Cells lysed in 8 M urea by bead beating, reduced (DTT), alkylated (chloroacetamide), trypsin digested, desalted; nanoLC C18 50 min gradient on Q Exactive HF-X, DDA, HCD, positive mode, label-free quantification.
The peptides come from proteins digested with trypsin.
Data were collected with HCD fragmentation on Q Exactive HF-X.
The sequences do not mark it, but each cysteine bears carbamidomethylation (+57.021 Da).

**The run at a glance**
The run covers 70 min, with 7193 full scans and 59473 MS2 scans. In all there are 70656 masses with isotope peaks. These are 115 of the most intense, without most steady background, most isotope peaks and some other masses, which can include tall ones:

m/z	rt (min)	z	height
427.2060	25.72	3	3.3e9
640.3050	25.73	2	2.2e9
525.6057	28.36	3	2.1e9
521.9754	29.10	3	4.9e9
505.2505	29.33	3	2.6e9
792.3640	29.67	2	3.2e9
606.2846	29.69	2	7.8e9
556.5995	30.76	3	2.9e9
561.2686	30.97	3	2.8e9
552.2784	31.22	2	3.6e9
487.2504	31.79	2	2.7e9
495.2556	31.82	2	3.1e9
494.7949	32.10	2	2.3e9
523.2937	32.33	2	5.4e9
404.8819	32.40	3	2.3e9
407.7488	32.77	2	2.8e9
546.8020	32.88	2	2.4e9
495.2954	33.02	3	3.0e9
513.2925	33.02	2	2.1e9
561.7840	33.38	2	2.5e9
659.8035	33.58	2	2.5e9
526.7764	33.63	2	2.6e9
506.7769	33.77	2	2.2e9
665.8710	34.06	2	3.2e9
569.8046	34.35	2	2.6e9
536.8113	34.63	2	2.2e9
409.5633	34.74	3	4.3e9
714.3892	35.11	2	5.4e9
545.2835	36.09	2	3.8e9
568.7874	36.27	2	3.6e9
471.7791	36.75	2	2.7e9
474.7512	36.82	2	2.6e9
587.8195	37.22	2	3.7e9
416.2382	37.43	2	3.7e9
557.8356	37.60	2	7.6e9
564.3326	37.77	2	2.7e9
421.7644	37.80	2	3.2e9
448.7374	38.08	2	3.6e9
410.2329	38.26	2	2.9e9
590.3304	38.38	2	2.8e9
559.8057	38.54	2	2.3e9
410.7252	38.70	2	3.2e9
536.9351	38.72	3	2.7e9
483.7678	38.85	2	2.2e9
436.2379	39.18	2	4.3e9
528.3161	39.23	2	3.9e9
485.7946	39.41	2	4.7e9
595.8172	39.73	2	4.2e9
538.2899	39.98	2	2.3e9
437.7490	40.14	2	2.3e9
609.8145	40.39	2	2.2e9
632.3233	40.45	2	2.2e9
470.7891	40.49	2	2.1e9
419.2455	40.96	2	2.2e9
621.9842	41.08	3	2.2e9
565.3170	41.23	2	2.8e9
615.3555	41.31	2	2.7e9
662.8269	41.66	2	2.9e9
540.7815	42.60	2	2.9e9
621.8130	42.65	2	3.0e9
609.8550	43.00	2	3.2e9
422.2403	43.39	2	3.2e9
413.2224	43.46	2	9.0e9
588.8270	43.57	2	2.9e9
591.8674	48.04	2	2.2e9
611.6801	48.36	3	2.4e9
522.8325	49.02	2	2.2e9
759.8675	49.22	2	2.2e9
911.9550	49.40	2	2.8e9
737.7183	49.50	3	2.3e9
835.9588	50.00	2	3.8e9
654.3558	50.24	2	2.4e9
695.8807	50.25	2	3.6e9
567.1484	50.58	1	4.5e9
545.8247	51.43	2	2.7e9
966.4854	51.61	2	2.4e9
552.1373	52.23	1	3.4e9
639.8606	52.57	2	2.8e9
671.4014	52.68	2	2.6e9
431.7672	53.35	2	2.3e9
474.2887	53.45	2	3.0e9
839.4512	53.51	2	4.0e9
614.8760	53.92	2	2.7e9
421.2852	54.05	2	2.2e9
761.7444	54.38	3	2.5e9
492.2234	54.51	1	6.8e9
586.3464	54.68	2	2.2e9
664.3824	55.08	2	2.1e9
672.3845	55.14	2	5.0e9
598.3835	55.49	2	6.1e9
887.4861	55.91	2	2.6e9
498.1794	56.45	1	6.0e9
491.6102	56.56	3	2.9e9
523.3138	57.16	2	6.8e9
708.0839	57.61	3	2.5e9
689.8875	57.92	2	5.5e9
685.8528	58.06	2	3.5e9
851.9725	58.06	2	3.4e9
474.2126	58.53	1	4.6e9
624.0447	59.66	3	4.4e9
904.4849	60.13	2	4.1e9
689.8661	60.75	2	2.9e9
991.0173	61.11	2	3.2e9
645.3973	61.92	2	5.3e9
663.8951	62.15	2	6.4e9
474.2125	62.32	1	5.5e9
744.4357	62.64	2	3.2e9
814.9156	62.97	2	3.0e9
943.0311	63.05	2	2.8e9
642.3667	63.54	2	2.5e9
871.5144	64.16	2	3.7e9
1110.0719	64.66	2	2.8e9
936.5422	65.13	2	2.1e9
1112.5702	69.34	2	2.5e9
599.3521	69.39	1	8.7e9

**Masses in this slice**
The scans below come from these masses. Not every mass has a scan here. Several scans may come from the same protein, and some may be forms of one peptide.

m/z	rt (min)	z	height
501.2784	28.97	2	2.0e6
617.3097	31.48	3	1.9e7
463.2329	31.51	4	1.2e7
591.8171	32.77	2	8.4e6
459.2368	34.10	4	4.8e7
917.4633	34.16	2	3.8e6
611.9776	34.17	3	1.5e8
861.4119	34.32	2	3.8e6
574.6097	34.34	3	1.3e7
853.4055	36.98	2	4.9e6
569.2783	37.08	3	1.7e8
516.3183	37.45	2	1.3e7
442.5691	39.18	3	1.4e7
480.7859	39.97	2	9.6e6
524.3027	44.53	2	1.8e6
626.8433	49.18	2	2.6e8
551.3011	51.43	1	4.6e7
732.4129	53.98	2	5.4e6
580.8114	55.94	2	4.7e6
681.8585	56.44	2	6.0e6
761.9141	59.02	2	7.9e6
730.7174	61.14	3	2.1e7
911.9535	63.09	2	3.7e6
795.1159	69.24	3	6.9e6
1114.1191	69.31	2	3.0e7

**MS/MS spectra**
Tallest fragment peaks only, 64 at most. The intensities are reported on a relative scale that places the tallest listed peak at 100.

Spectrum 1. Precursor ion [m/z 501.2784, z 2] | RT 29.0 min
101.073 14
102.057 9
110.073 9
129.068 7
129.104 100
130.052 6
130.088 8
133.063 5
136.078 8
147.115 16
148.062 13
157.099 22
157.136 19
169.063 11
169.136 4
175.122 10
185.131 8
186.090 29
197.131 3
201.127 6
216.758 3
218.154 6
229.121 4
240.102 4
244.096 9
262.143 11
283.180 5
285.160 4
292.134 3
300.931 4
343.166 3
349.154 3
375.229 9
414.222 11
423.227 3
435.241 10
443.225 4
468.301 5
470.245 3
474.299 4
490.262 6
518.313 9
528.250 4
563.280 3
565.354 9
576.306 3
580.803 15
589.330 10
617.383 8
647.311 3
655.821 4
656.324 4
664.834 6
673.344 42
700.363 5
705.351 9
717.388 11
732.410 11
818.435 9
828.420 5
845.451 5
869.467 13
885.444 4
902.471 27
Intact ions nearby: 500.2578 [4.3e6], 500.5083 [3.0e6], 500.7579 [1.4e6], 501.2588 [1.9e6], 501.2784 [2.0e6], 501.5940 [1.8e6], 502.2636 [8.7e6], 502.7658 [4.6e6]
Ion assignments:
* 147.115 = y1 +K
* 262.143 = y2 +D
* 375.229 = y3 +I
* 474.299 = y4 +V
* 589.330 = y5 +D
* 717.388 = y6 +Q
* 845.451 = y7 +Q
* 423.227 = y7(2+)
* 902.471 = y8 +G
* 157.099 = b2 +VG
* 285.160 = b3 +Q
* 528.250 = b5 +QD
* 130.088 = y1-NH3
* 700.363 = y6-NH3
* 828.420 = y7-NH3
* 414.222 = y7-H2O(2+)
* 885.444 = y8-NH3
* 443.225 = y8-NH3(2+)
* 129.104 = a2
* 186.090 = GQ internal
* 201.127 = ID-CO internal
* 229.121 = ID internal
* 244.096 = QD internal
* 343.166 = QDV internal
* 101.073 = Q immonium
Assignment: VGQQDVIDK [fairly confident]
From: DNA helicase RecQ (recQ, A0A7Z8G3H6)

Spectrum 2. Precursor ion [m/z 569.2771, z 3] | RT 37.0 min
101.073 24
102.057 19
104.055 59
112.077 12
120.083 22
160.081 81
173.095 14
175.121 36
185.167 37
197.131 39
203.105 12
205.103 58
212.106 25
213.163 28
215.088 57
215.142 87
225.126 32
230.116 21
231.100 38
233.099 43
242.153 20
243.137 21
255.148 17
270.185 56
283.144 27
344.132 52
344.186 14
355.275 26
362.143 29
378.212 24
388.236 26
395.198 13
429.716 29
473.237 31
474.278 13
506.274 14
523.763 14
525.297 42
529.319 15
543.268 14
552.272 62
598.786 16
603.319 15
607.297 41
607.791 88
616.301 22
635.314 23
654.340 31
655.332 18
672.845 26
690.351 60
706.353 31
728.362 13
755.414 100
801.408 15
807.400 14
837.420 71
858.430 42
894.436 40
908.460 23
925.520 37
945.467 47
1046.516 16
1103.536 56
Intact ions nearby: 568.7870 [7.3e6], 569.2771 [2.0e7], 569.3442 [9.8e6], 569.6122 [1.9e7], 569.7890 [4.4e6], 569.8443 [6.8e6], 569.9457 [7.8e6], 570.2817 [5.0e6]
Ion assignments:
* 175.121 = y1 +R
* 388.236 = y3 +NV
* 525.297 = y4 +H
* 654.340 = y5 +E
* 801.408 = y6 +F
* 858.430 = y7 +G
* 429.716 = y7(2+)
* 945.467 = y8 +S
* 473.237 = y8(2+)
* 1046.516 = y9 +T
* 523.763 = y9(2+)
* 1103.536 = y10 +G
* 552.272 = y10(2+)
* 616.301 = y11(2+) +Q
* 672.845 = y12(2+) +L
* 233.099 = b2 +MT
* 362.143 = b3 +E
* 543.268 = y10-H2O(2+)
* 607.297 = y11-H2O(2+)
* 607.791 = y11-NH3(2+)
* 728.362 = y13-H2O(2+)
* 215.088 = b2-H2O
* 344.132 = b3-H2O
* 205.103 = a2
* 203.105 = TE-CO internal
* 231.100 = TE internal
* 242.153 = LQ internal
* 344.186 = TEL internal
* 101.073 = Q immonium
* 102.057 = E immonium
* 104.055 = M immonium
* 120.083 = F immonium
Assignment: MTELQGTSGFEHNVR [confident]
From: Glutamyl aminopeptidase (pepA, A0A5F0MEF5)
Apparently also in the isolation window: ELSTAEMVEK (2+, m/z 568.79): b2 243.137, y4 506.274, y5 635.314, y6 706.353, y7 807.400, y8 894.436

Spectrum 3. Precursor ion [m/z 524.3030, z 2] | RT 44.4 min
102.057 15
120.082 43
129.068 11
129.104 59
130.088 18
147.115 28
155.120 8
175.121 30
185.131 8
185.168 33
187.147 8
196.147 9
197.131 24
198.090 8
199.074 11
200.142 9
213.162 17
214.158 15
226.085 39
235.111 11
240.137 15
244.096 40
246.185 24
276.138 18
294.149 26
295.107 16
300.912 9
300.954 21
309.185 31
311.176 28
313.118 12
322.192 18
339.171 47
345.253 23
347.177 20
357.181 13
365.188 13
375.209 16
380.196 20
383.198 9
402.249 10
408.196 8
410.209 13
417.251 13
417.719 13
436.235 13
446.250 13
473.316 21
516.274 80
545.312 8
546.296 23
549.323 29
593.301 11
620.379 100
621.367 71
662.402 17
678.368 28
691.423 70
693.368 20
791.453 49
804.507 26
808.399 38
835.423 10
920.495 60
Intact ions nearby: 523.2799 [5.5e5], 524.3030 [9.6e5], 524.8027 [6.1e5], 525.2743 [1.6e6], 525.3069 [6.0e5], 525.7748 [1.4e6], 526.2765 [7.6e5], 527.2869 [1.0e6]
Ion assignments:
* 147.115 = y1 +K
* 246.185 = y2 +V
* 345.253 = y3 +V
* 473.316 = y4 +Q
* 620.379 = y5 +F
* 691.423 = y6 +A
* 804.507 = y7 +L
* 244.096 = b2 +EN
* 357.181 = b3 +L
* 129.104 = y1-H2O
* 130.088 = y1-NH3
* 226.085 = b2-H2O
* 339.171 = b3-H2O
* 410.209 = b4-H2O
* 102.057 = a1
* 347.177 = AFQ internal
* 375.209 = FQV internal
* 446.250 = NLAF internal
* 120.082 = F immonium
Assignment: ENLAFQVVK [confident]
From: DNA helicase RecQ (recQ, A0A7Z8G3H6)
Apparently also in the isolation window: QIDFEIER (2+, m/z 525.27): y1 175.121, y3 417.251, y4 546.296, y5 693.368, y6 808.399

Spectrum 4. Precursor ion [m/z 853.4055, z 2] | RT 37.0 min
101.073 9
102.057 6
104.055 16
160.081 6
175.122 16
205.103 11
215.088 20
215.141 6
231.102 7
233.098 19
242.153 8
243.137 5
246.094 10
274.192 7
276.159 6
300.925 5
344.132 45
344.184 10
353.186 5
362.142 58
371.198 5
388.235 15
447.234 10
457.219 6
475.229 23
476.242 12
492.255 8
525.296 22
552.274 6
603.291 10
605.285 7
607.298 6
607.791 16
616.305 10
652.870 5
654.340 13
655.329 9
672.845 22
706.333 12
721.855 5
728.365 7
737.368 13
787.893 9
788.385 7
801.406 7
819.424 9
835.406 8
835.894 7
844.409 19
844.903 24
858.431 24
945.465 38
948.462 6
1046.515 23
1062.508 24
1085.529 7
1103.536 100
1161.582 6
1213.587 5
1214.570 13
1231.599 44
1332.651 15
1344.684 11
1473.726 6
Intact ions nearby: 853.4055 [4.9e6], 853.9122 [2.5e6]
Same neutral mass as scan 2, at another charge and at about the same time. The peaks in common include that scan's y6, y7, y8, y9, y10, y10(2+), y11(2+) and y12(2+).
Ion assignments:
* 175.122 = y1 +R
* 274.192 = y2 +V
* 388.235 = y3 +N
* 525.296 = y4 +H
* 654.340 = y5 +E
* 801.406 = y6 +F
* 858.431 = y7 +G
* 945.465 = y8 +S
* 1046.515 = y9 +T
* 1103.536 = y10 +G
* 552.274 = y10(2+)
* 1231.599 = y11 +Q
* 616.305 = y11(2+)
* 1344.684 = y12 +L
* 672.845 = y12(2+)
* 1473.726 = y13 +E
* 737.368 = y13(2+)
* 787.893 = y14(2+) +T
* 233.098 = b2 +MT
* 362.142 = b3 +E
* 475.229 = b4 +L
* 603.291 = b5 +Q
* 1085.529 = y10-H2O
* 1213.587 = y11-H2O
* 1214.570 = y11-NH3
* 607.298 = y11-H2O(2+)
* 607.791 = y11-NH3(2+)
* 728.365 = y13-H2O(2+)
* 215.088 = b2-H2O
* 344.132 = b3-H2O
* 457.219 = b4-H2O
* 205.103 = a2
* 447.234 = a4
* 844.409 = p-H2O(2+)
* 844.903 = p-NH3(2+)
* 215.141 = EL-CO internal
* 231.102 = TE internal
* 242.153 = LQ internal
* 243.137 = EL internal
* 344.184 = TEL internal
* 353.186 = ELQ-H2O internal
* 371.198 = ELQ internal
* 101.073 = Q immonium
* 102.057 = E immonium
* 104.055 = M immonium
Assignment: MTELQGTSGFEHNVR [fairly confident]
From: Glutamyl aminopeptidase (pepA, A0A5F0MEF5)

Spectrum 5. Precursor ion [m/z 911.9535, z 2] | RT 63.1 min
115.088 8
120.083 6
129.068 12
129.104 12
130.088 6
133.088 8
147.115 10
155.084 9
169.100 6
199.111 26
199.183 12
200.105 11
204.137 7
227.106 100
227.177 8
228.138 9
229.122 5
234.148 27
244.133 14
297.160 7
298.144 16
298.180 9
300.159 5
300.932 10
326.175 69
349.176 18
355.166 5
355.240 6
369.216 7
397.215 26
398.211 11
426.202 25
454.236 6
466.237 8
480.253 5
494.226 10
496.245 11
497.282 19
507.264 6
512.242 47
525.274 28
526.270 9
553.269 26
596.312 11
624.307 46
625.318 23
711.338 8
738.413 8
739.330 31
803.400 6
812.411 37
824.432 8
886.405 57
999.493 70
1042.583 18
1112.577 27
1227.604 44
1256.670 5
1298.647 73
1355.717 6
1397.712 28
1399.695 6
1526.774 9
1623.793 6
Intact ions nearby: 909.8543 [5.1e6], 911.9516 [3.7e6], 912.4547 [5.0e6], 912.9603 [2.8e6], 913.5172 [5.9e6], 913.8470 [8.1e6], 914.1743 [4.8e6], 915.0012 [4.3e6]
Ion assignments:
* 147.115 = y1 +K
* 234.148 = y2 +S
* 349.176 = y3 +D
* 496.245 = y4 +F
* 553.269 = y5 +G
* 624.307 = y6 +A
* 739.330 = y7 +D
* 886.405 = y8 +F
* 999.493 = y9 +L
* 1112.577 = y10 +I
* 1227.604 = y11 +D
* 1298.647 = y12 +A
* 1397.712 = y13 +V
* 1526.774 = y14 +E
* 1623.793 = y15 +P
* 812.411 = y15(2+)
* 129.068 = b2 +AG
* 200.105 = b3 +A
* 297.160 = b4 +P
* 426.202 = b5 +E
* 525.274 = b6 +V
* 596.312 = b7 +A
* 711.338 = b8 +D
* 824.432 = b9 +I
* 129.104 = y1-H2O
* 130.088 = y1-NH3
* 803.400 = y15-H2O(2+)
* 507.264 = b6-H2O
* 398.211 = a5
* 497.282 = a6
* 169.100 = AP internal
* 199.111 = PE-CO internal
* 199.183 = IL-CO internal
* 227.106 = PE internal
* 227.177 = IL internal
* 229.122 = EV internal
* 298.144 = APE internal
* 300.159 = EVA internal
* 326.175 = PEV internal
* 355.166 = GAPE internal
* 397.215 = APEV internal
* 512.242 = PEVAD internal
* 120.083 = F immonium
Assignment: AGAPEVADILFDAGFDSK [fairly confident]
From: Glutamyl aminopeptidase (pepA, A0A5F0MEF5)

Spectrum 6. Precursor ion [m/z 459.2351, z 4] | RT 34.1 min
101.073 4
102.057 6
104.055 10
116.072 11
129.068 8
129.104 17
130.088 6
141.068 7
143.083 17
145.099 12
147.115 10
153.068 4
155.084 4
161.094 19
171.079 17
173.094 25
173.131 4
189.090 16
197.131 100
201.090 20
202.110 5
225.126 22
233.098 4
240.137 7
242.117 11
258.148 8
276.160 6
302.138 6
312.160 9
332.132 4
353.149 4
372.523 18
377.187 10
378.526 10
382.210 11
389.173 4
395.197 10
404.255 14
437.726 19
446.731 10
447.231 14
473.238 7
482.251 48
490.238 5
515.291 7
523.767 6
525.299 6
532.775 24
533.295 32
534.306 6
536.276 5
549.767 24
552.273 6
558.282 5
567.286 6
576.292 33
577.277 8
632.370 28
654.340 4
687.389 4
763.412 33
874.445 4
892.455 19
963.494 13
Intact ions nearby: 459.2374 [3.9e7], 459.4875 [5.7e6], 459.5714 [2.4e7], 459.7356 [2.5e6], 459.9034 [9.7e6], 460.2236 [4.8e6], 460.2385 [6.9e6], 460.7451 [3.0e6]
Against scan 2, this peptide measures about 128.10 Da heavier. Recurring here: that scan's y4, y5, y8(2+), y9(2+) and y10(2+). Moved by the same mass: that scan's b3 to 490.238 (b4 here).
Ion assignments:
* 525.299 = y4
* 654.340 = y5 +E
* 473.238 = y8(2+) +SGF
* 523.767 = y9(2+) +T
* 552.273 = y10(2+) +G
* 490.238 = b4
* 101.073 = Q immonium
* 102.057 = E immonium
* 104.055 = M immonium
Assignment: KMTELQGTSGFEHNVR [fairly confident]
From: Glutamyl aminopeptidase (pepA, A0A5F0MEF5)

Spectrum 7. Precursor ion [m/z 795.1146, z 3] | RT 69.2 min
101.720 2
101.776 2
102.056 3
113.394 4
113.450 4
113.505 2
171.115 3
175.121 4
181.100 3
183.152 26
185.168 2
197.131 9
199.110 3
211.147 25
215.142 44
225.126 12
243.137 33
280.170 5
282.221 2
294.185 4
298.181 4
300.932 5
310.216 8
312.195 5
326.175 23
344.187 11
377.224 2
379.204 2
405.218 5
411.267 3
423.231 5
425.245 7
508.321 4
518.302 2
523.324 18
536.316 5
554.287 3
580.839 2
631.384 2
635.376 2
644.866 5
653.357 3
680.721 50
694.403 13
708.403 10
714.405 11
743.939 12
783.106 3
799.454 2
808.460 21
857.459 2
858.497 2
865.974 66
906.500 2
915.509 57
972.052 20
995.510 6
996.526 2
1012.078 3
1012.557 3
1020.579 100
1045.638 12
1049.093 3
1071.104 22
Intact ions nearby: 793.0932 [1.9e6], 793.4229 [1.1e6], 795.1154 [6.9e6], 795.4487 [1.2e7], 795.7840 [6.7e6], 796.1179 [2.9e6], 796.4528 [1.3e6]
Ion assignments:
* 175.121 = y1 +R
* 1045.638 = y10
* 523.324 = y10(2+)
* 580.839 = y11(2+) +D
* 644.866 = y12(2+) +Q
* 694.403 = y13(2+) +V
* 743.939 = y14(2+) +V
* 808.460 = y15(2+) +E
* 865.974 = y16(2+) +D
* 915.509 = y17(2+) +V
* 972.052 = y18(2+) +L
* 1020.579 = y19(2+) +P
* 680.721 = y19(3+)
* 1071.104 = y20(2+) +T
* 714.405 = y20(3+)
* 243.137 = b2 +EL
* 344.187 = b3 +T
* 858.497 = y8-NH3
* 799.454 = y15-H2O(2+)
* 857.459 = y16-NH3(2+)
* 906.500 = y17-H2O(2+)
* 225.126 = b2-H2O
* 326.175 = b3-H2O
* 423.231 = b4-H2O
* 536.316 = b5-H2O
* 102.056 = a1
* 215.142 = a2
* 171.115 = GL internal
* 181.100 = TP-H2O internal
* 183.152 = PL-CO internal
* 199.110 = TP internal
* 211.147 = PL internal
* 294.185 = LTP-H2O internal
* 310.216 = PLV internal
* 312.195 = LTP internal
* 411.267 = TPLV internal
* 425.245 = PLVD internal
* 554.287 = PLVDE internal
* 653.357 = PLVDEV internal
Assignment: ELTPLVDEVVQDGLGGIFGIRR [tentative]; EITPLVDEVVQDGLGGIFGIRR [tentative]
The I/L forms fit the peaks equally well.
From: Glutamyl aminopeptidase (pepA, A0A5F0MEF5)

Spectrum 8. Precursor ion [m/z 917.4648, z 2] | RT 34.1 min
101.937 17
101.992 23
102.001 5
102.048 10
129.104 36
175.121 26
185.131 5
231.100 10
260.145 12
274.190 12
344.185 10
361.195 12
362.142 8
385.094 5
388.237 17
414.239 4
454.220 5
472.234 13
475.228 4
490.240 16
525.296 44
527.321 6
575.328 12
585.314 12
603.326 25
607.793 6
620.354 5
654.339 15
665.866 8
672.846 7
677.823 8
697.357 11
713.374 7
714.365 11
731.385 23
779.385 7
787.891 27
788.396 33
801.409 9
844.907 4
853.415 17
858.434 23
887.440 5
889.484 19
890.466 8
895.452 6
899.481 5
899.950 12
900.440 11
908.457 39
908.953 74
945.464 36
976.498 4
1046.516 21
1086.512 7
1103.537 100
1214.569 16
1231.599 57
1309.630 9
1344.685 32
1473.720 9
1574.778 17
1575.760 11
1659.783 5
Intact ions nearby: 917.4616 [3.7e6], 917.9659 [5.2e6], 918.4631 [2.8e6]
Same neutral mass as scan 6, in a different charge state and at about the same time. Shared peaks include that scan's b4, y4 and y5.
Ion assignments:
* 175.121 = y1 +R
* 274.190 = y2 +V
* 388.237 = y3 +N
* 525.296 = y4 +H
* 654.339 = y5 +E
* 801.409 = y6 +F
* 858.434 = y7 +G
* 945.464 = y8 +S
* 1046.516 = y9 +T
* 1103.537 = y10 +G
* 1231.599 = y11 +Q
* 1344.685 = y12 +L
* 672.846 = y12(2+)
* 1473.720 = y13 +E
* 1574.778 = y14 +T
* 787.891 = y14(2+)
* 853.415 = y15(2+) +M
* 260.145 = b2 +KM
* 361.195 = b3 +T
* 490.240 = b4 +E
* 603.326 = b5 +L
* 731.385 = b6 +Q
* 976.498 = b9 +GTS
* 1309.630 = b12 +GFE
* 1086.512 = y10-NH3
* 1214.569 = y11-NH3
* 607.793 = y11-NH3(2+)
* 779.385 = y14-NH3(2+)
* 844.907 = y15-NH3(2+)
* 585.314 = b5-H2O
* 713.374 = b6-H2O
* 714.365 = b6-NH3
* 575.328 = a5
* 908.457 = p-H2O(2+)
* 908.953 = p-NH3(2+)
* 231.100 = TE internal
* 344.185 = TEL internal
* 362.142 = MTE internal
* 475.228 = MTEL internal
* 788.396 = y14(2+) 13C
Assignment: KMTELQGTSGFEHNVR [confident]
From: Glutamyl aminopeptidase (pepA, A0A5F0MEF5)

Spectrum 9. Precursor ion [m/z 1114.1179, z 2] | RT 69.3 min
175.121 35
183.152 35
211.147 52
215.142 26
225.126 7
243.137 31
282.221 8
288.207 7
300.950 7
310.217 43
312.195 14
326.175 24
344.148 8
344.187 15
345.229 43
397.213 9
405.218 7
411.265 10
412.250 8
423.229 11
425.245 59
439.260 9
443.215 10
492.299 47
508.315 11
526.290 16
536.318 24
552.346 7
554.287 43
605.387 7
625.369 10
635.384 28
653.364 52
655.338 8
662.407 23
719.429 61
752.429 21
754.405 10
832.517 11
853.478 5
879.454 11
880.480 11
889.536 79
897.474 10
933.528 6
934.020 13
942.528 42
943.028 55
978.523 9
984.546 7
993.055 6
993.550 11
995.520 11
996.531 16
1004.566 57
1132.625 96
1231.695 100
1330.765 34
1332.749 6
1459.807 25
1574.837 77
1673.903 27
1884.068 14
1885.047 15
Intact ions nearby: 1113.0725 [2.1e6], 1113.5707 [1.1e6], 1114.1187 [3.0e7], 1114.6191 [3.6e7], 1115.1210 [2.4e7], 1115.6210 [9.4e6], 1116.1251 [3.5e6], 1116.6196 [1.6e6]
Ion assignments:
* 175.121 = y1 +R
* 288.207 = y2 +I
* 345.229 = y3 +G
* 492.299 = y4 +F
* 605.387 = y5 +I
* 662.407 = y6 +G
* 719.429 = y7 +G
* 832.517 = y8 +L
* 889.536 = y9 +G
* 1004.566 = y10 +D
* 1132.625 = y11 +Q
* 1231.695 = y12 +V
* 1330.765 = y13 +V
* 1459.807 = y14 +E
* 1574.837 = y15 +D
* 1673.903 = y16 +V
* 942.528 = y18(2+) +PL
* 993.055 = y19(2+) +T
* 243.137 = b2 +EL
* 344.187 = b3 +T
* 897.474 = b8
* 996.531 = b9 +V
* 933.528 = y18-H2O(2+)
* 934.020 = y18-NH3(2+)
* 984.546 = y19-NH3(2+)
* 225.126 = b2-H2O
* 326.175 = b3-H2O
* 423.229 = b4-H2O
* 536.318 = b5-H2O
* 635.384 = b6-H2O
* 879.454 = b8-H2O
* 978.523 = b9-H2O
* 215.142 = a2
* 183.152 = PL-CO internal
* 211.147 = PL internal
* 310.217 = PLV internal
* 312.195 = LTP internal
* 344.148 = VDE internal
* 411.265 = TPLV internal
* 425.245 = PLVD internal
* 554.287 = PLVDE internal
* 943.028 = y18(2+) 13C
* 993.550 = y19(2+) 13C
Assignment: ELTPLVDEVVQDGLGGIFGIR [tentative]; EITPLVDEVVQDGLGGIFGIR [tentative]
The I/L forms fit the peaks equally well.
From: Glutamyl aminopeptidase (pepA, A0A5F0MEF5)

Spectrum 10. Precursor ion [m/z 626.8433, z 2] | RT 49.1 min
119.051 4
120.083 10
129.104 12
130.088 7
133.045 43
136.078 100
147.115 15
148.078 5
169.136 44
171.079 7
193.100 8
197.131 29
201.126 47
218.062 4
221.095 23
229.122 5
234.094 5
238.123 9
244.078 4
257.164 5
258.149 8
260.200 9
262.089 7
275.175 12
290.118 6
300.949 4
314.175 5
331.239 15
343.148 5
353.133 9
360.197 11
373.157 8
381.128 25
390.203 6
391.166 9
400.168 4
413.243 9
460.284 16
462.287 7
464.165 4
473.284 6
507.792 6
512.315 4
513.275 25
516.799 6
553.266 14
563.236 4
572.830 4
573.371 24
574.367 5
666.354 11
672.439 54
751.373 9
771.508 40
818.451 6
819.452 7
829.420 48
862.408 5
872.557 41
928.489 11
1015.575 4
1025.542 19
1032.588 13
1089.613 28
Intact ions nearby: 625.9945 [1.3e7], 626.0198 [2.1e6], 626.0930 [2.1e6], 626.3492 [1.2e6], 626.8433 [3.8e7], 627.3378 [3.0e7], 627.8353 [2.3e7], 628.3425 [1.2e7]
Ion assignments:
* 147.115 = y1 +K
* 260.200 = y2 +L
* 331.239 = y3 +A
* 460.284 = y4 +E
* 573.371 = y5 +I
* 672.439 = y6 +V
* 771.508 = y7 +V
* 872.557 = y8 +T
* 1032.588 = y9 +C
* 516.799 = y9(2+)
* 1089.613 = y10 +G
* 221.095 = b2 +YG
* 381.128 = b3 +C
* 129.104 = y1-H2O
* 130.088 = y1-NH3
* 507.792 = y9-H2O(2+)
* 464.165 = b4-H2O
* 563.236 = b5-H2O
* 193.100 = a2
* 353.133 = a3
* 201.126 = TV internal
* 218.062 = GC internal
* 234.094 = CT-CO internal
* 244.078 = CT-H2O internal
* 262.089 = CT internal
* 314.175 = IEA internal
* 413.243 = VIEA internal
* 133.045 = C(cam) immonium
* 136.078 = Y immonium
Assignment: YGCTVVIEALK [confident]
From: Glutamyl aminopeptidase (pepA, A0A5F0MEF5)
Apparently also in the isolation window: DIPVYLYDQK (2+, m/z 627.33): b2 229.122, y2 275.175, y3 390.203, y4 553.266, y5 666.354, y6 829.420, y7 928.489, y8 1025.542

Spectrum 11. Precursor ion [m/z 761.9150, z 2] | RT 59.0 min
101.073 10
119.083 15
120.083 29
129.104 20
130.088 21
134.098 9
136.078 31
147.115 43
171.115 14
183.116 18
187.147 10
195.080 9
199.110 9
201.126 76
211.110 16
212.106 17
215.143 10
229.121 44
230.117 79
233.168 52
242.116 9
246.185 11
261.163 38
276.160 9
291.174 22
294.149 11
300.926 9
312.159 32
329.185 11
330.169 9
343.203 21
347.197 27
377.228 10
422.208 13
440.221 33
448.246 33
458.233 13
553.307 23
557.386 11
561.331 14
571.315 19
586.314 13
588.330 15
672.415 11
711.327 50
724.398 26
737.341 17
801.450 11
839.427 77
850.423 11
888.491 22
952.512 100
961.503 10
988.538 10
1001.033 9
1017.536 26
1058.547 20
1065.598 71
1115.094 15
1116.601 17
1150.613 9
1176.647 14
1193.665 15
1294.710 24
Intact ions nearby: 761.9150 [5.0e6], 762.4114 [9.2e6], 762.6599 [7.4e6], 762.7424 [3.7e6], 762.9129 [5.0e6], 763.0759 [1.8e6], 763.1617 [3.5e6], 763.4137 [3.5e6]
Ion assignments:
* 147.115 = y1 +K
* 276.160 = y2 +E
* 347.197 = y3 +A
* 448.246 = y4 +T
* 561.331 = y5 +L
* 724.398 = y6 +Y
* 839.427 = y7 +D
* 952.512 = y8 +I
* 1065.598 = y9 +L
* 1193.665 = y10 +Q
* 1294.710 = y11 +T
* 229.121 = b2 +EV
* 330.169 = b3 +T
* 458.233 = b4 +Q
* 571.315 = b5 +L
* 129.104 = y1-H2O
* 130.088 = y1-NH3
* 329.185 = y3-H2O
* 588.330 = y10-H2O(2+)
* 211.110 = b2-H2O
* 312.159 = b3-H2O
* 440.221 = b4-H2O
* 553.307 = b5-H2O
* 1058.547 = b9-NH3
* 201.126 = a2
* 187.147 = LT-CO internal
* 212.106 = TQ-H2O internal
* 215.143 = LT internal
* 230.117 = TQ internal
* 343.203 = TQL internal
* 101.073 = Q immonium
* 136.078 = Y immonium
Assignment: EVTQLIDYLTAEK [confident]
From: DNA helicase RecQ (recQ, A0A7Z8G3H6)

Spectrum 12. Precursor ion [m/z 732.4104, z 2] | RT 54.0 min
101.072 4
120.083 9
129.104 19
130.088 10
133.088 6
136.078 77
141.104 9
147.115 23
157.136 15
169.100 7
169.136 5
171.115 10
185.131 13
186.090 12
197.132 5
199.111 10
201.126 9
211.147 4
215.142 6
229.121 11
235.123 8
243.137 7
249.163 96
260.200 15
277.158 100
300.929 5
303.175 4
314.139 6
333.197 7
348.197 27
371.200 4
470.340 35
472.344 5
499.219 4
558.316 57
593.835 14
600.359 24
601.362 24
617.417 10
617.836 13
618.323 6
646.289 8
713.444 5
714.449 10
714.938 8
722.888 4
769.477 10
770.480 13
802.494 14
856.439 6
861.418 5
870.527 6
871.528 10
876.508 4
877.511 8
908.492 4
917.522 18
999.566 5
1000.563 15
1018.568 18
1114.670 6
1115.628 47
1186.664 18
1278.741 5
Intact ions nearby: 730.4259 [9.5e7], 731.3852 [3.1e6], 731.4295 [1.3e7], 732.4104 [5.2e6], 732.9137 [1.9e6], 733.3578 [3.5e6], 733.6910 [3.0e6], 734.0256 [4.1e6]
Ion assignments:
* 147.115 = y1 +K
* 260.200 = y2 +L
* 470.340 = y4 +PI
* 617.417 = y5 +F
* 802.494 = y7 +GQ
* 917.522 = y8 +D
* 1018.568 = y9 +T
* 1115.628 = y10 +P
* 558.316 = y10(2+)
* 1186.664 = y11 +A
* 593.835 = y11(2+)
* 277.158 = b2 +YL
* 348.197 = b3 +A
* 129.104 = y1-H2O
* 130.088 = y1-NH3
* 1000.563 = y9-H2O
* 249.163 = a2
* 141.104 = AP-CO internal
* 157.136 = LA-CO internal
* 169.100 = AP internal
* 171.115 = PT-CO internal
* 185.131 = LA internal
* 186.090 = GQ internal
* 199.111 = PT internal
* 211.147 = PI internal
* 314.139 = PTD internal
* 499.219 = PTDGQ internal
* 646.289 = PTDGQF internal
* 101.072 = Q immonium
* 120.083 = F immonium
* 136.078 = Y immonium
Assignment: YLAPTDGQFPILK at M+1 [confident]
From: DNA helicase RecQ (recQ, A0A7Z8G3H6)

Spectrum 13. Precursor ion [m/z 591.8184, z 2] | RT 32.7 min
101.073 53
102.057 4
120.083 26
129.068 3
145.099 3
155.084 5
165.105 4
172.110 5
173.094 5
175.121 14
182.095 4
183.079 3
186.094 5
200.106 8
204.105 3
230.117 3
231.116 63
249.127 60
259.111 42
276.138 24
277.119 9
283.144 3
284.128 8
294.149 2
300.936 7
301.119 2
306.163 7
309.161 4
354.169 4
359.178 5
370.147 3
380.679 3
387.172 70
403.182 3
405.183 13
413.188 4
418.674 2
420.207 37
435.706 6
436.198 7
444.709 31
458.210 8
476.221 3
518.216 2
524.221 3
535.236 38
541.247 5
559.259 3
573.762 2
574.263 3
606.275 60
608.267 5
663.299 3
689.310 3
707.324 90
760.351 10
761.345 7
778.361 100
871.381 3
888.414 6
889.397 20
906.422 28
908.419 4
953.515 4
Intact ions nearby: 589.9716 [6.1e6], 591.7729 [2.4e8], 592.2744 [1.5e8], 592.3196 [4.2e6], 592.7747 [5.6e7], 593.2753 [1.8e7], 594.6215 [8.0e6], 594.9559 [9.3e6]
Ion assignments:
* 175.121 = y1 +R
* 953.515 = y9
* 230.117 = b2 +TQ
Assignment: TQSGIVYASTR [tentative]
From: DNA helicase RecQ (recQ, A0A7Z8G3H6), if the peptide is right

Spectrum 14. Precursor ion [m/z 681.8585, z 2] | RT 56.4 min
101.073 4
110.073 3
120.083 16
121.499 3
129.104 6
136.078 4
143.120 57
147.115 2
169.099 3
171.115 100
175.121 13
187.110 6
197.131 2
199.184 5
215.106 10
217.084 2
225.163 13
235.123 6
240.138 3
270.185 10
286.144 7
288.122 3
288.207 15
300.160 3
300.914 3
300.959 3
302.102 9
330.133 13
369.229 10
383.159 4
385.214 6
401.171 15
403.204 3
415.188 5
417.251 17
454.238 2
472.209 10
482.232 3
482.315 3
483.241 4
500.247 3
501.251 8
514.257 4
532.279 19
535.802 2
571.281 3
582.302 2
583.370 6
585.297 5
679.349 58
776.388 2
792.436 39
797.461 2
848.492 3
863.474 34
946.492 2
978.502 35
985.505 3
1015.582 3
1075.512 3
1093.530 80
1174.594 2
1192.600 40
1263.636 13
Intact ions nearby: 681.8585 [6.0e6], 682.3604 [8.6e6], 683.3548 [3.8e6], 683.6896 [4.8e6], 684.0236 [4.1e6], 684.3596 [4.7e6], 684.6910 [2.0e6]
Ion assignments:
* 175.121 = y1 +R
* 288.207 = y2 +L
* 417.251 = y3 +E
* 532.279 = y4 +D
* 679.349 = y5 +F
* 792.436 = y6 +L
* 863.474 = y7 +A
* 978.502 = y8 +D
* 1093.530 = y9 +D
* 1192.600 = y10 +V
* 1263.636 = y11 +A
* 171.115 = b2 +VA
* 270.185 = b3 +V
* 385.214 = b4 +D
* 571.281 = b6 +DA
* 1075.512 = b10
* 1174.594 = y10-H2O
* 482.232 = b5-H2O
* 143.120 = a2
* 187.110 = VD-CO internal
* 215.106 = VD internal
* 286.144 = AVD internal
* 300.160 = DAL internal
* 302.102 = DDA internal
* 330.133 = VDD internal
* 401.171 = AVDD internal
* 415.188 = DDAL internal
* 120.083 = F immonium
Assignment: VAVDDALFDELR [confident]
From: DNA helicase RecQ (recQ, A0A7Z8G3H6)

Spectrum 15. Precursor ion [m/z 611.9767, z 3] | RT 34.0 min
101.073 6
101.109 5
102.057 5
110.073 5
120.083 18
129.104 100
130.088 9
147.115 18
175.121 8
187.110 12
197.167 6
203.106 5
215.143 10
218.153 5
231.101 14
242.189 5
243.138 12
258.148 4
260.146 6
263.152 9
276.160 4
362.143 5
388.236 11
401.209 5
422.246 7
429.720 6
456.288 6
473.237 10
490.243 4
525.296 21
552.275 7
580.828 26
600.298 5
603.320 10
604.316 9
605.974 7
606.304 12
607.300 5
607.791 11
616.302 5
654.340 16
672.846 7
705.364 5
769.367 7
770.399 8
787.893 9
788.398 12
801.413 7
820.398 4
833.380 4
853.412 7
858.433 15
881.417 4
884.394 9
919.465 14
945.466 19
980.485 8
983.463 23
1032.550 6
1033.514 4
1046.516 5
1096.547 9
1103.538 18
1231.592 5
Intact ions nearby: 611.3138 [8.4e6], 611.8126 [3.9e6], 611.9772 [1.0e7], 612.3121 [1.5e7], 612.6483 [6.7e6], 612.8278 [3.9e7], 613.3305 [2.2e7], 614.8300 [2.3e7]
The same neutral mass as scan 6, in a different charge state and at about the same time. The peaks in common include scan 6's b4, y4, y5, y8(2+) and y10(2+).
Ion assignments:
* 175.121 = y1 +R
* 388.236 = y3 +NV
* 525.296 = y4 +H
* 263.152 = y4(2+)
* 654.340 = y5 +E
* 801.413 = y6 +F
* 401.209 = y6(2+)
* 858.433 = y7 +G
* 429.720 = y7(2+)
* 945.466 = y8 +S
* 473.237 = y8(2+)
* 1046.516 = y9 +T
* 1103.538 = y10 +G
* 552.275 = y10(2+)
* 1231.592 = y11 +Q
* 616.302 = y11(2+)
* 672.846 = y12(2+) +L
* 787.893 = y14(2+) +TE
* 853.412 = y15(2+) +M
* 260.146 = b2 +KM
* 490.243 = b4 +TE
* 603.320 = b5 +L
* 1033.514 = b10
* 607.300 = y11-H2O(2+)
* 607.791 = y11-NH3(2+)
* 770.399 = b7-H2O
* 101.109 = a1
* 605.974 = p-H2O(3+)
* 606.304 = p-NH3(3+)
* 203.106 = TE-CO internal
* 215.143 = EL-CO internal
* 231.101 = TE internal
* 243.138 = EL internal
* 362.143 = MTE internal
* 101.073 = Q immonium
* 102.057 = E immonium
* 110.073 = H immonium
* 120.083 = F immonium
* 788.398 = y14(2+) 13C
Assignment: KMTELQGTSGFEHNVR [confident]
From: Glutamyl aminopeptidase (pepA, A0A5F0MEF5)

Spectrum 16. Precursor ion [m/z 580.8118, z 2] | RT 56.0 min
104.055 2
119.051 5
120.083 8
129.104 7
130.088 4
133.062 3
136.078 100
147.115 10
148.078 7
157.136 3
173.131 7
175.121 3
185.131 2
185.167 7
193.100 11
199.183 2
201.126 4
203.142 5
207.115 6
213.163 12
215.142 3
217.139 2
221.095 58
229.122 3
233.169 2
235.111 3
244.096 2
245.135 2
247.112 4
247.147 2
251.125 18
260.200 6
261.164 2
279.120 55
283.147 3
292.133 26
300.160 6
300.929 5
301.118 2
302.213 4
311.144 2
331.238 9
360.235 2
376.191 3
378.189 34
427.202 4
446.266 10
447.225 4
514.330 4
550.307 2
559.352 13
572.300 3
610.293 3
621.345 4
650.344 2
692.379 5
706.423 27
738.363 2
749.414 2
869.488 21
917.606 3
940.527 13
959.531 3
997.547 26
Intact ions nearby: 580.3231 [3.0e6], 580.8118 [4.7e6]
Ion assignments:
* 147.115 = y1 +K
* 260.200 = y2 +L
* 331.238 = y3 +A
* 446.266 = y4 +D
* 559.352 = y5 +L
* 706.423 = y6 +F
* 869.488 = y7 +Y
* 940.527 = y8 +A
* 997.547 = y9 +G
* 221.095 = b2 +YG
* 292.133 = b3 +A
* 129.104 = y1-H2O
* 130.088 = y1-NH3
* 193.100 = a2
* 572.300 = p-NH3(2+)
* 157.136 = AL-CO internal
* 185.131 = AL internal
* 201.126 = LD-CO internal
* 207.115 = AY-CO internal
* 229.122 = LD internal
* 233.169 = FL-CO internal
* 235.111 = AY internal
* 261.164 = FL internal
* 283.147 = YF-CO internal
* 300.160 = LDA internal
* 311.144 = YF internal
* 376.191 = FLD internal
* 120.083 = F immonium
* 136.078 = Y immonium
Assignment: YGAYFLDALK [confident]
From: DNA helicase RecQ (recQ, A0A7Z8G3H6)

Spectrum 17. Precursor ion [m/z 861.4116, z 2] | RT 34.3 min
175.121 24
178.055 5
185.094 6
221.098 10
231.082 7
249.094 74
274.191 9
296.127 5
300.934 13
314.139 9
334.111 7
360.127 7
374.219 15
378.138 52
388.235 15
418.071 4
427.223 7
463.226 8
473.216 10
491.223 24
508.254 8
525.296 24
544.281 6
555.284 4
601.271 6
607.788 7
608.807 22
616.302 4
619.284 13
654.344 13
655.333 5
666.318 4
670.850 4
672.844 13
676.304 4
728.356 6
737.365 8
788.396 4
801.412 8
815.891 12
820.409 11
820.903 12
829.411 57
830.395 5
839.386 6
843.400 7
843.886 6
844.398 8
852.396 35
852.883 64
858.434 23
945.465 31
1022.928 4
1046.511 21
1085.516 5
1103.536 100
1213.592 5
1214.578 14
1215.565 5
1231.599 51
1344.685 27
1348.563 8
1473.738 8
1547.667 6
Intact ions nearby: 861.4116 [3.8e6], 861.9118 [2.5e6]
Against scan 2, this peptide measures about 16.00 Da heavier. Recurring here: that scan's y5, y6, y7, y8, y9, y10, y11(2+) and y12(2+). Moved by the same mass: scan 2's b2 to 249.094, b3 to 378.138.
Ion assignments:
* 175.121 = y1 +R
* 274.191 = y2 +V
* 388.235 = y3 +N
* 525.296 = y4 +H
* 654.344 = y5 +E
* 801.412 = y6 +F
* 858.434 = y7 +G
* 945.465 = y8 +S
* 1046.511 = y9 +T
* 1103.536 = y10 +G
* 1231.599 = y11 +Q
* 616.302 = y11(2+)
* 1344.685 = y12 +L
* 672.844 = y12(2+)
* 1473.738 = y13 +E
* 737.365 = y13(2+)
* 249.094 = b2 +M[Oxidation]T
* 378.138 = b3 +E
* 491.223 = b4 +L
* 619.284 = b5 +Q
* 676.304 = b6 +G
* 1085.516 = y10-H2O
* 1213.592 = y11-H2O
* 1214.578 = y11-NH3
* 607.788 = y11-NH3(2+)
* 728.356 = y13-H2O(2+)
* 185.094 = b2-CH4SO
* 231.082 = b2-H2O
* 314.139 = b3-CH4SO
* 360.127 = b3-H2O
* 427.223 = b4-CH4SO
* 473.216 = b4-H2O
* 555.284 = b5-CH4SO
* 601.271 = b5-H2O
* 221.098 = a2
* 463.226 = a4
* 829.411 = p-CH4SO(2+)
Assignment: M[Oxidation]TELQGTSGFEHNVR [confident]
From: Glutamyl aminopeptidase (pepA, A0A5F0MEF5)

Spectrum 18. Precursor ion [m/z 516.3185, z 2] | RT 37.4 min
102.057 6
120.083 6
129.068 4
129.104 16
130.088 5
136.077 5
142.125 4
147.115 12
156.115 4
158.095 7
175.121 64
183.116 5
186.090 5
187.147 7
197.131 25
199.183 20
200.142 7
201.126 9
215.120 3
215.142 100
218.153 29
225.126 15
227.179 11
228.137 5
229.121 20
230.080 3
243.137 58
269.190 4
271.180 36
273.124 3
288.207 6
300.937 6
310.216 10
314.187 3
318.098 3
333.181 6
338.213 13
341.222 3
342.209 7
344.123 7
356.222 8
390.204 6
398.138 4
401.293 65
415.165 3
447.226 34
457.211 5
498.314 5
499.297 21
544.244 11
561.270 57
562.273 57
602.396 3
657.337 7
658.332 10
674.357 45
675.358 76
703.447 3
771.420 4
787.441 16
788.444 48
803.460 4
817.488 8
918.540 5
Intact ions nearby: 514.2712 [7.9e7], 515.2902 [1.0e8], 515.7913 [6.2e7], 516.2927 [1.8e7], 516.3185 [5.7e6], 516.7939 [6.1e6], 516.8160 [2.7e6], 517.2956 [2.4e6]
Ion assignments:
* 147.115 = y1 +K
* 602.396 = y6
* 703.447 = y7 +T
* 817.488 = y8 +N
* 918.540 = y9 +T
* 215.142 = b2 +IT
* 129.104 = y1-H2O
* 130.088 = y1-NH3
* 197.131 = b2-H2O
* 187.147 = a2
Assignment: ITNTGVSVLK [fairly confident]
From: DNA helicase RecQ (recQ, A0A7Z8G3H6)
Apparently also in the isolation window: ELILNGGDAK (2+, m/z 515.29): y2 218.153, b2 243.137, y3 333.181, b3 356.222, y4 390.204, y5 447.226, y6 561.270, y7 674.357, y8 787.441

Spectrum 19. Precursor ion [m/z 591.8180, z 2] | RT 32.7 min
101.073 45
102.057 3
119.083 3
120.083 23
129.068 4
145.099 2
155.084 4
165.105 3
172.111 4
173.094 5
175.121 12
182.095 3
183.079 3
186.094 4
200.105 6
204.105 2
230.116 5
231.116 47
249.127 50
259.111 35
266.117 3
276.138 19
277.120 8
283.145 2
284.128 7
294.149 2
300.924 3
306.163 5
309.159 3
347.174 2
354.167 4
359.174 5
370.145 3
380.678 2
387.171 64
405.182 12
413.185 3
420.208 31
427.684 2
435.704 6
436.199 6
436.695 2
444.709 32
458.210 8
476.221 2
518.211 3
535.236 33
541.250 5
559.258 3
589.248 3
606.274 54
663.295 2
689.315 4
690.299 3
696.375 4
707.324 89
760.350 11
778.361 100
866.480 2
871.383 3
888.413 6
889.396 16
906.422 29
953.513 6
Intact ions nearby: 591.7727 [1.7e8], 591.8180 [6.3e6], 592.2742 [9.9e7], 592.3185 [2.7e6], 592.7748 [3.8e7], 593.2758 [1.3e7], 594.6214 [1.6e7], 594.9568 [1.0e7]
Ion assignments:
* 175.121 = y1 +R
* 696.375 = y6
* 866.480 = y8 +GI
* 953.513 = y9 +S
* 230.116 = b2 +TQ
* 101.073 = Q immonium
Assignment: TQSGIVYASTR [fairly confident]
From: DNA helicase RecQ (recQ, A0A7Z8G3H6)
Apparently also in the isolation window: EFQATADNMR (2+, m/z 591.77): b2 277.120, y2 306.163, b3 405.182, y3 420.208, b4 476.221, y4 535.236, y5 606.274, y6 707.324, y7 778.361, y8 906.422

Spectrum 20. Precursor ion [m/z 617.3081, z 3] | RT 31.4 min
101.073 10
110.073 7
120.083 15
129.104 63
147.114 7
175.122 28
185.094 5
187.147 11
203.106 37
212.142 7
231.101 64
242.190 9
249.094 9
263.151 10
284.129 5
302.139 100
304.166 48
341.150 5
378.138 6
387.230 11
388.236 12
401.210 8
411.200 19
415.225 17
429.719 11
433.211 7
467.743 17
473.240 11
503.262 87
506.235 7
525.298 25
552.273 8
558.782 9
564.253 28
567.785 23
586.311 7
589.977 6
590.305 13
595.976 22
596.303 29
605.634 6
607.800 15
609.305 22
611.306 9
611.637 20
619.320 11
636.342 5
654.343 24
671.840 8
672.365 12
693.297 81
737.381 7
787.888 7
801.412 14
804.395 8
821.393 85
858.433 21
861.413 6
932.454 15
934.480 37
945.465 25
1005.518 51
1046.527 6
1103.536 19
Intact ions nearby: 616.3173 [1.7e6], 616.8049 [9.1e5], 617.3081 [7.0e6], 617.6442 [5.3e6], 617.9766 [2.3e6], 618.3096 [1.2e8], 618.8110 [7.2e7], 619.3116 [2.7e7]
Relative to scan 8, the neutral mass is about 15.99 Da heavier. Recurring here: that scan's y4, y5, y6, y7, y8, y9, y10 and y14(2+). Moved by the same mass, divided by the ion's charge: that scan's b4 to 506.235, b5 to 619.320, y15(2+) to 861.413.
Ion assignments:
* 175.122 = y1 +R
* 388.236 = y3 +NV
* 525.298 = y4 +H
* 263.151 = y4(2+)
* 654.343 = y5 +E
* 801.412 = y6 +F
* 401.210 = y6(2+)
* 858.433 = y7 +G
* 429.719 = y7(2+)
* 945.465 = y8 +S
* 473.240 = y8(2+)
* 1046.527 = y9 +T
* 1103.536 = y10 +G
* 552.273 = y10(2+)
* 787.888 = y14(2+)
* 861.413 = y15(2+) +M[Oxidation]
* 506.235 = b4
* 619.320 = b5 +L
* 804.395 = b7 +QG
* 212.142 = b2-CH4SO
* 595.976 = p-CH4SO(3+)
* 611.306 = p-H2O(3+)
* 611.637 = p-NH3(3+)
* 378.138 = M[Oxidation]TE internal
* 101.073 = Q immonium
* 110.073 = H immonium
* 120.083 = F immonium
Assignment: KM[Oxidation]TELQGTSGFEHNVR [confident]
From: Glutamyl aminopeptidase (pepA, A0A5F0MEF5)

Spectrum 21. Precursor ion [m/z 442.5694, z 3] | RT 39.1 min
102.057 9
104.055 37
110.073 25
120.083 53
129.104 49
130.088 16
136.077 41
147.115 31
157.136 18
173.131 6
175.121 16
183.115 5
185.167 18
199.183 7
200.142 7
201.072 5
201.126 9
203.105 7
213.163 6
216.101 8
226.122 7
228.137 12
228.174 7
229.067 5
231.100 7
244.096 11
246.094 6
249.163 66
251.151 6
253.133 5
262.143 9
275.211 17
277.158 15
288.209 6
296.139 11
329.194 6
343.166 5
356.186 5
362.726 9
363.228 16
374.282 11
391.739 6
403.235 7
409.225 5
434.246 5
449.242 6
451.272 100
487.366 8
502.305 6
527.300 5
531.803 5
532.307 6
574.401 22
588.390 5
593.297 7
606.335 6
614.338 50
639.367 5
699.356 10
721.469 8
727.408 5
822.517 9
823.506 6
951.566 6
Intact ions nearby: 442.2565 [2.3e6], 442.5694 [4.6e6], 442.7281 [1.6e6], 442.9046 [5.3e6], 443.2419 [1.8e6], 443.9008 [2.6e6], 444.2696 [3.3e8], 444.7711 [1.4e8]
Ion assignments:
* 147.115 = y1 +K
* 275.211 = y2 +K
* 374.282 = y3 +V
* 487.366 = y4 +L
* 574.401 = y5 +S
* 721.469 = y6 +F
* 822.517 = y7 +T
* 951.566 = y8 +E
* 246.094 = b2 +MN
* 129.104 = y1-H2O
* 130.088 = y1-NH3
* 531.803 = y9-H2O(2+)
* 229.067 = b2-NH3
* 102.057 = E immonium
* 104.055 = M immonium
* 120.083 = F immonium
* 532.307 = y9-H2O(2+) 13C
Assignment: MNEETFSLVKK [confident]
From: Glutamyl aminopeptidase (pepA, A0A5F0MEF5)

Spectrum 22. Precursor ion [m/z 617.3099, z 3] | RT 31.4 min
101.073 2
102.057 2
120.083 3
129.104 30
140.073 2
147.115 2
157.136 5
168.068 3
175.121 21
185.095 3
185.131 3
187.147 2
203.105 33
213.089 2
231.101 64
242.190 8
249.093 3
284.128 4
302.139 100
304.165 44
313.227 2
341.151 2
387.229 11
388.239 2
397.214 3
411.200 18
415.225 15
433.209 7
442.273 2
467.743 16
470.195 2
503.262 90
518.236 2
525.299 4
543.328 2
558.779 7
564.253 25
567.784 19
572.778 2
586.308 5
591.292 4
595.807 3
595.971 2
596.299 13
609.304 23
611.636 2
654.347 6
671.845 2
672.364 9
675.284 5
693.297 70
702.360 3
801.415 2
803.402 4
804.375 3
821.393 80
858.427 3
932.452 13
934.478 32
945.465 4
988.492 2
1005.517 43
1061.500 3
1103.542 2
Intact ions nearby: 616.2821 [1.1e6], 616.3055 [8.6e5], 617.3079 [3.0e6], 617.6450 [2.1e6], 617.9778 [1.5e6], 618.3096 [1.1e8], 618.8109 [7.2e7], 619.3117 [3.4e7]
Same precursor as scan 20 and at about the same time. The peaks in common include that scan's y1, y3, y4, y5, y6, y7, y8 and y10.
Ion assignments:
* 175.121 = y1 +R
* 388.239 = y3 +NV
* 525.299 = y4 +H
* 654.347 = y5 +E
* 801.415 = y6 +F
* 858.427 = y7 +G
* 945.465 = y8 +S
* 1103.542 = y10 +GT
* 611.636 = p-NH3(3+)
* 101.073 = Q immonium
* 102.057 = E immonium
* 120.083 = F immonium
Assignment: KM[Oxidation]TELQGTSGFEHNVR [fairly confident]
From: Glutamyl aminopeptidase (pepA, A0A5F0MEF5)

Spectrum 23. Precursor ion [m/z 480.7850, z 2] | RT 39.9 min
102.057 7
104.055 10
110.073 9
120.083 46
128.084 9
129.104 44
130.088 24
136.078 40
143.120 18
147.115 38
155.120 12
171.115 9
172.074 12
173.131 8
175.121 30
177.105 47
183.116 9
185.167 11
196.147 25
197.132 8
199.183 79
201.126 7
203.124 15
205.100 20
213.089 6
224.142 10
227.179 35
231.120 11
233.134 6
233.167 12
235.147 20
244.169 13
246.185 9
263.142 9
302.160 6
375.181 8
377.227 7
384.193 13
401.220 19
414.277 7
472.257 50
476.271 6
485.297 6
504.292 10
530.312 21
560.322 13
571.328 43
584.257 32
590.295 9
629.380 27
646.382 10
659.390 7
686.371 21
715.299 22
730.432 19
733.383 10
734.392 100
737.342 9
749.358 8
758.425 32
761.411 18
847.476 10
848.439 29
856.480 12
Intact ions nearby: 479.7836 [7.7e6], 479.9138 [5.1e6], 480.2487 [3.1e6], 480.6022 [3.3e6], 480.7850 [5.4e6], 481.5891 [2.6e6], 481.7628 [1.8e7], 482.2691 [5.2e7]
Ion assignments:
* 175.121 = y1 +R
* 401.220 = y3 +PE
* 472.257 = y4 +A
* 571.328 = y5 +V
* 734.392 = y6 +Y
* 847.476 = y7 +L
* 227.179 = b2 +LL
* 384.193 = y3-NH3
* 199.183 = a2
* 102.057 = E immonium
* 136.078 = Y immonium
Assignment: LLYVAPER [confident]
From: DNA helicase RecQ (recQ, A0A7Z8G3H6)

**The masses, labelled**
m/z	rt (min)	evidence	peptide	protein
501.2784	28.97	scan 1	VGQQDVIDK	recQ
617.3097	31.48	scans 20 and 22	KM[Oxidation]TELQGTSGFEHNVR	pepA
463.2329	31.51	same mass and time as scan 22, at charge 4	KM[Oxidation]TELQGTSGFEHNVR	pepA
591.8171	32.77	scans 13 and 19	TQSGIVYASTR	recQ
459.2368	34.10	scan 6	KMTELQGTSGFEHNVR	pepA
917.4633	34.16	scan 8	KMTELQGTSGFEHNVR	pepA
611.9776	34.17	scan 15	KMTELQGTSGFEHNVR	pepA
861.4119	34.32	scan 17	M[Oxidation]TELQGTSGFEHNVR	pepA
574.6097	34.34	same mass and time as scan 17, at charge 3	M[Oxidation]TELQGTSGFEHNVR	pepA
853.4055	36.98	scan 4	MTELQGTSGFEHNVR	pepA
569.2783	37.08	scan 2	MTELQGTSGFEHNVR	pepA
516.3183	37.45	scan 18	ITNTGVSVLK	recQ
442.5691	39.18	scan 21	MNEETFSLVKK	pepA
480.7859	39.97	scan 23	LLYVAPER	recQ
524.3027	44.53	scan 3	ENLAFQVVK	recQ
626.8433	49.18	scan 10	YGCTVVIEALK	pepA
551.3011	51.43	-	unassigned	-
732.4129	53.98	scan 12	YLAPTDGQFPILK at M+1	recQ
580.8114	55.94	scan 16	YGAYFLDALK	recQ
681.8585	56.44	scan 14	VAVDDALFDELR	recQ
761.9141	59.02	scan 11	EVTQLIDYLTAEK	recQ
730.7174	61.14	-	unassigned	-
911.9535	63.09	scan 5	AGAPEVADILFDAGFDSK	pepA
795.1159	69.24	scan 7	ELTPLVDEVVQDGLGGIFGIRR (I or L uncertain)	pepA
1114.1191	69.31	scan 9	ELTPLVDEVVQDGLGGIFGIR (I or L uncertain)	pepA

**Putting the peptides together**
- Scans 1, 3, 11, 12, 14, 16, 18, 19 and 23: 9 peptides of DNA helicase RecQ (recQ, A0A7Z8G3H6). These scans cover residues 20-28, 110-117, 204-212, 229-239, 461-496, 512-523 and 574-583 of its 590 residues. Scan 13 may belong here too.
- Scans 2, 4, 5, 6, 7, 8, 9, 10, 15, 17, 20, 21 and 22: 7 peptides of Glutamyl aminopeptidase (pepA, A0A5F0MEF5). These scans cover residues 1-26, 32-53, 130-147 and 185-195 of its 359 residues.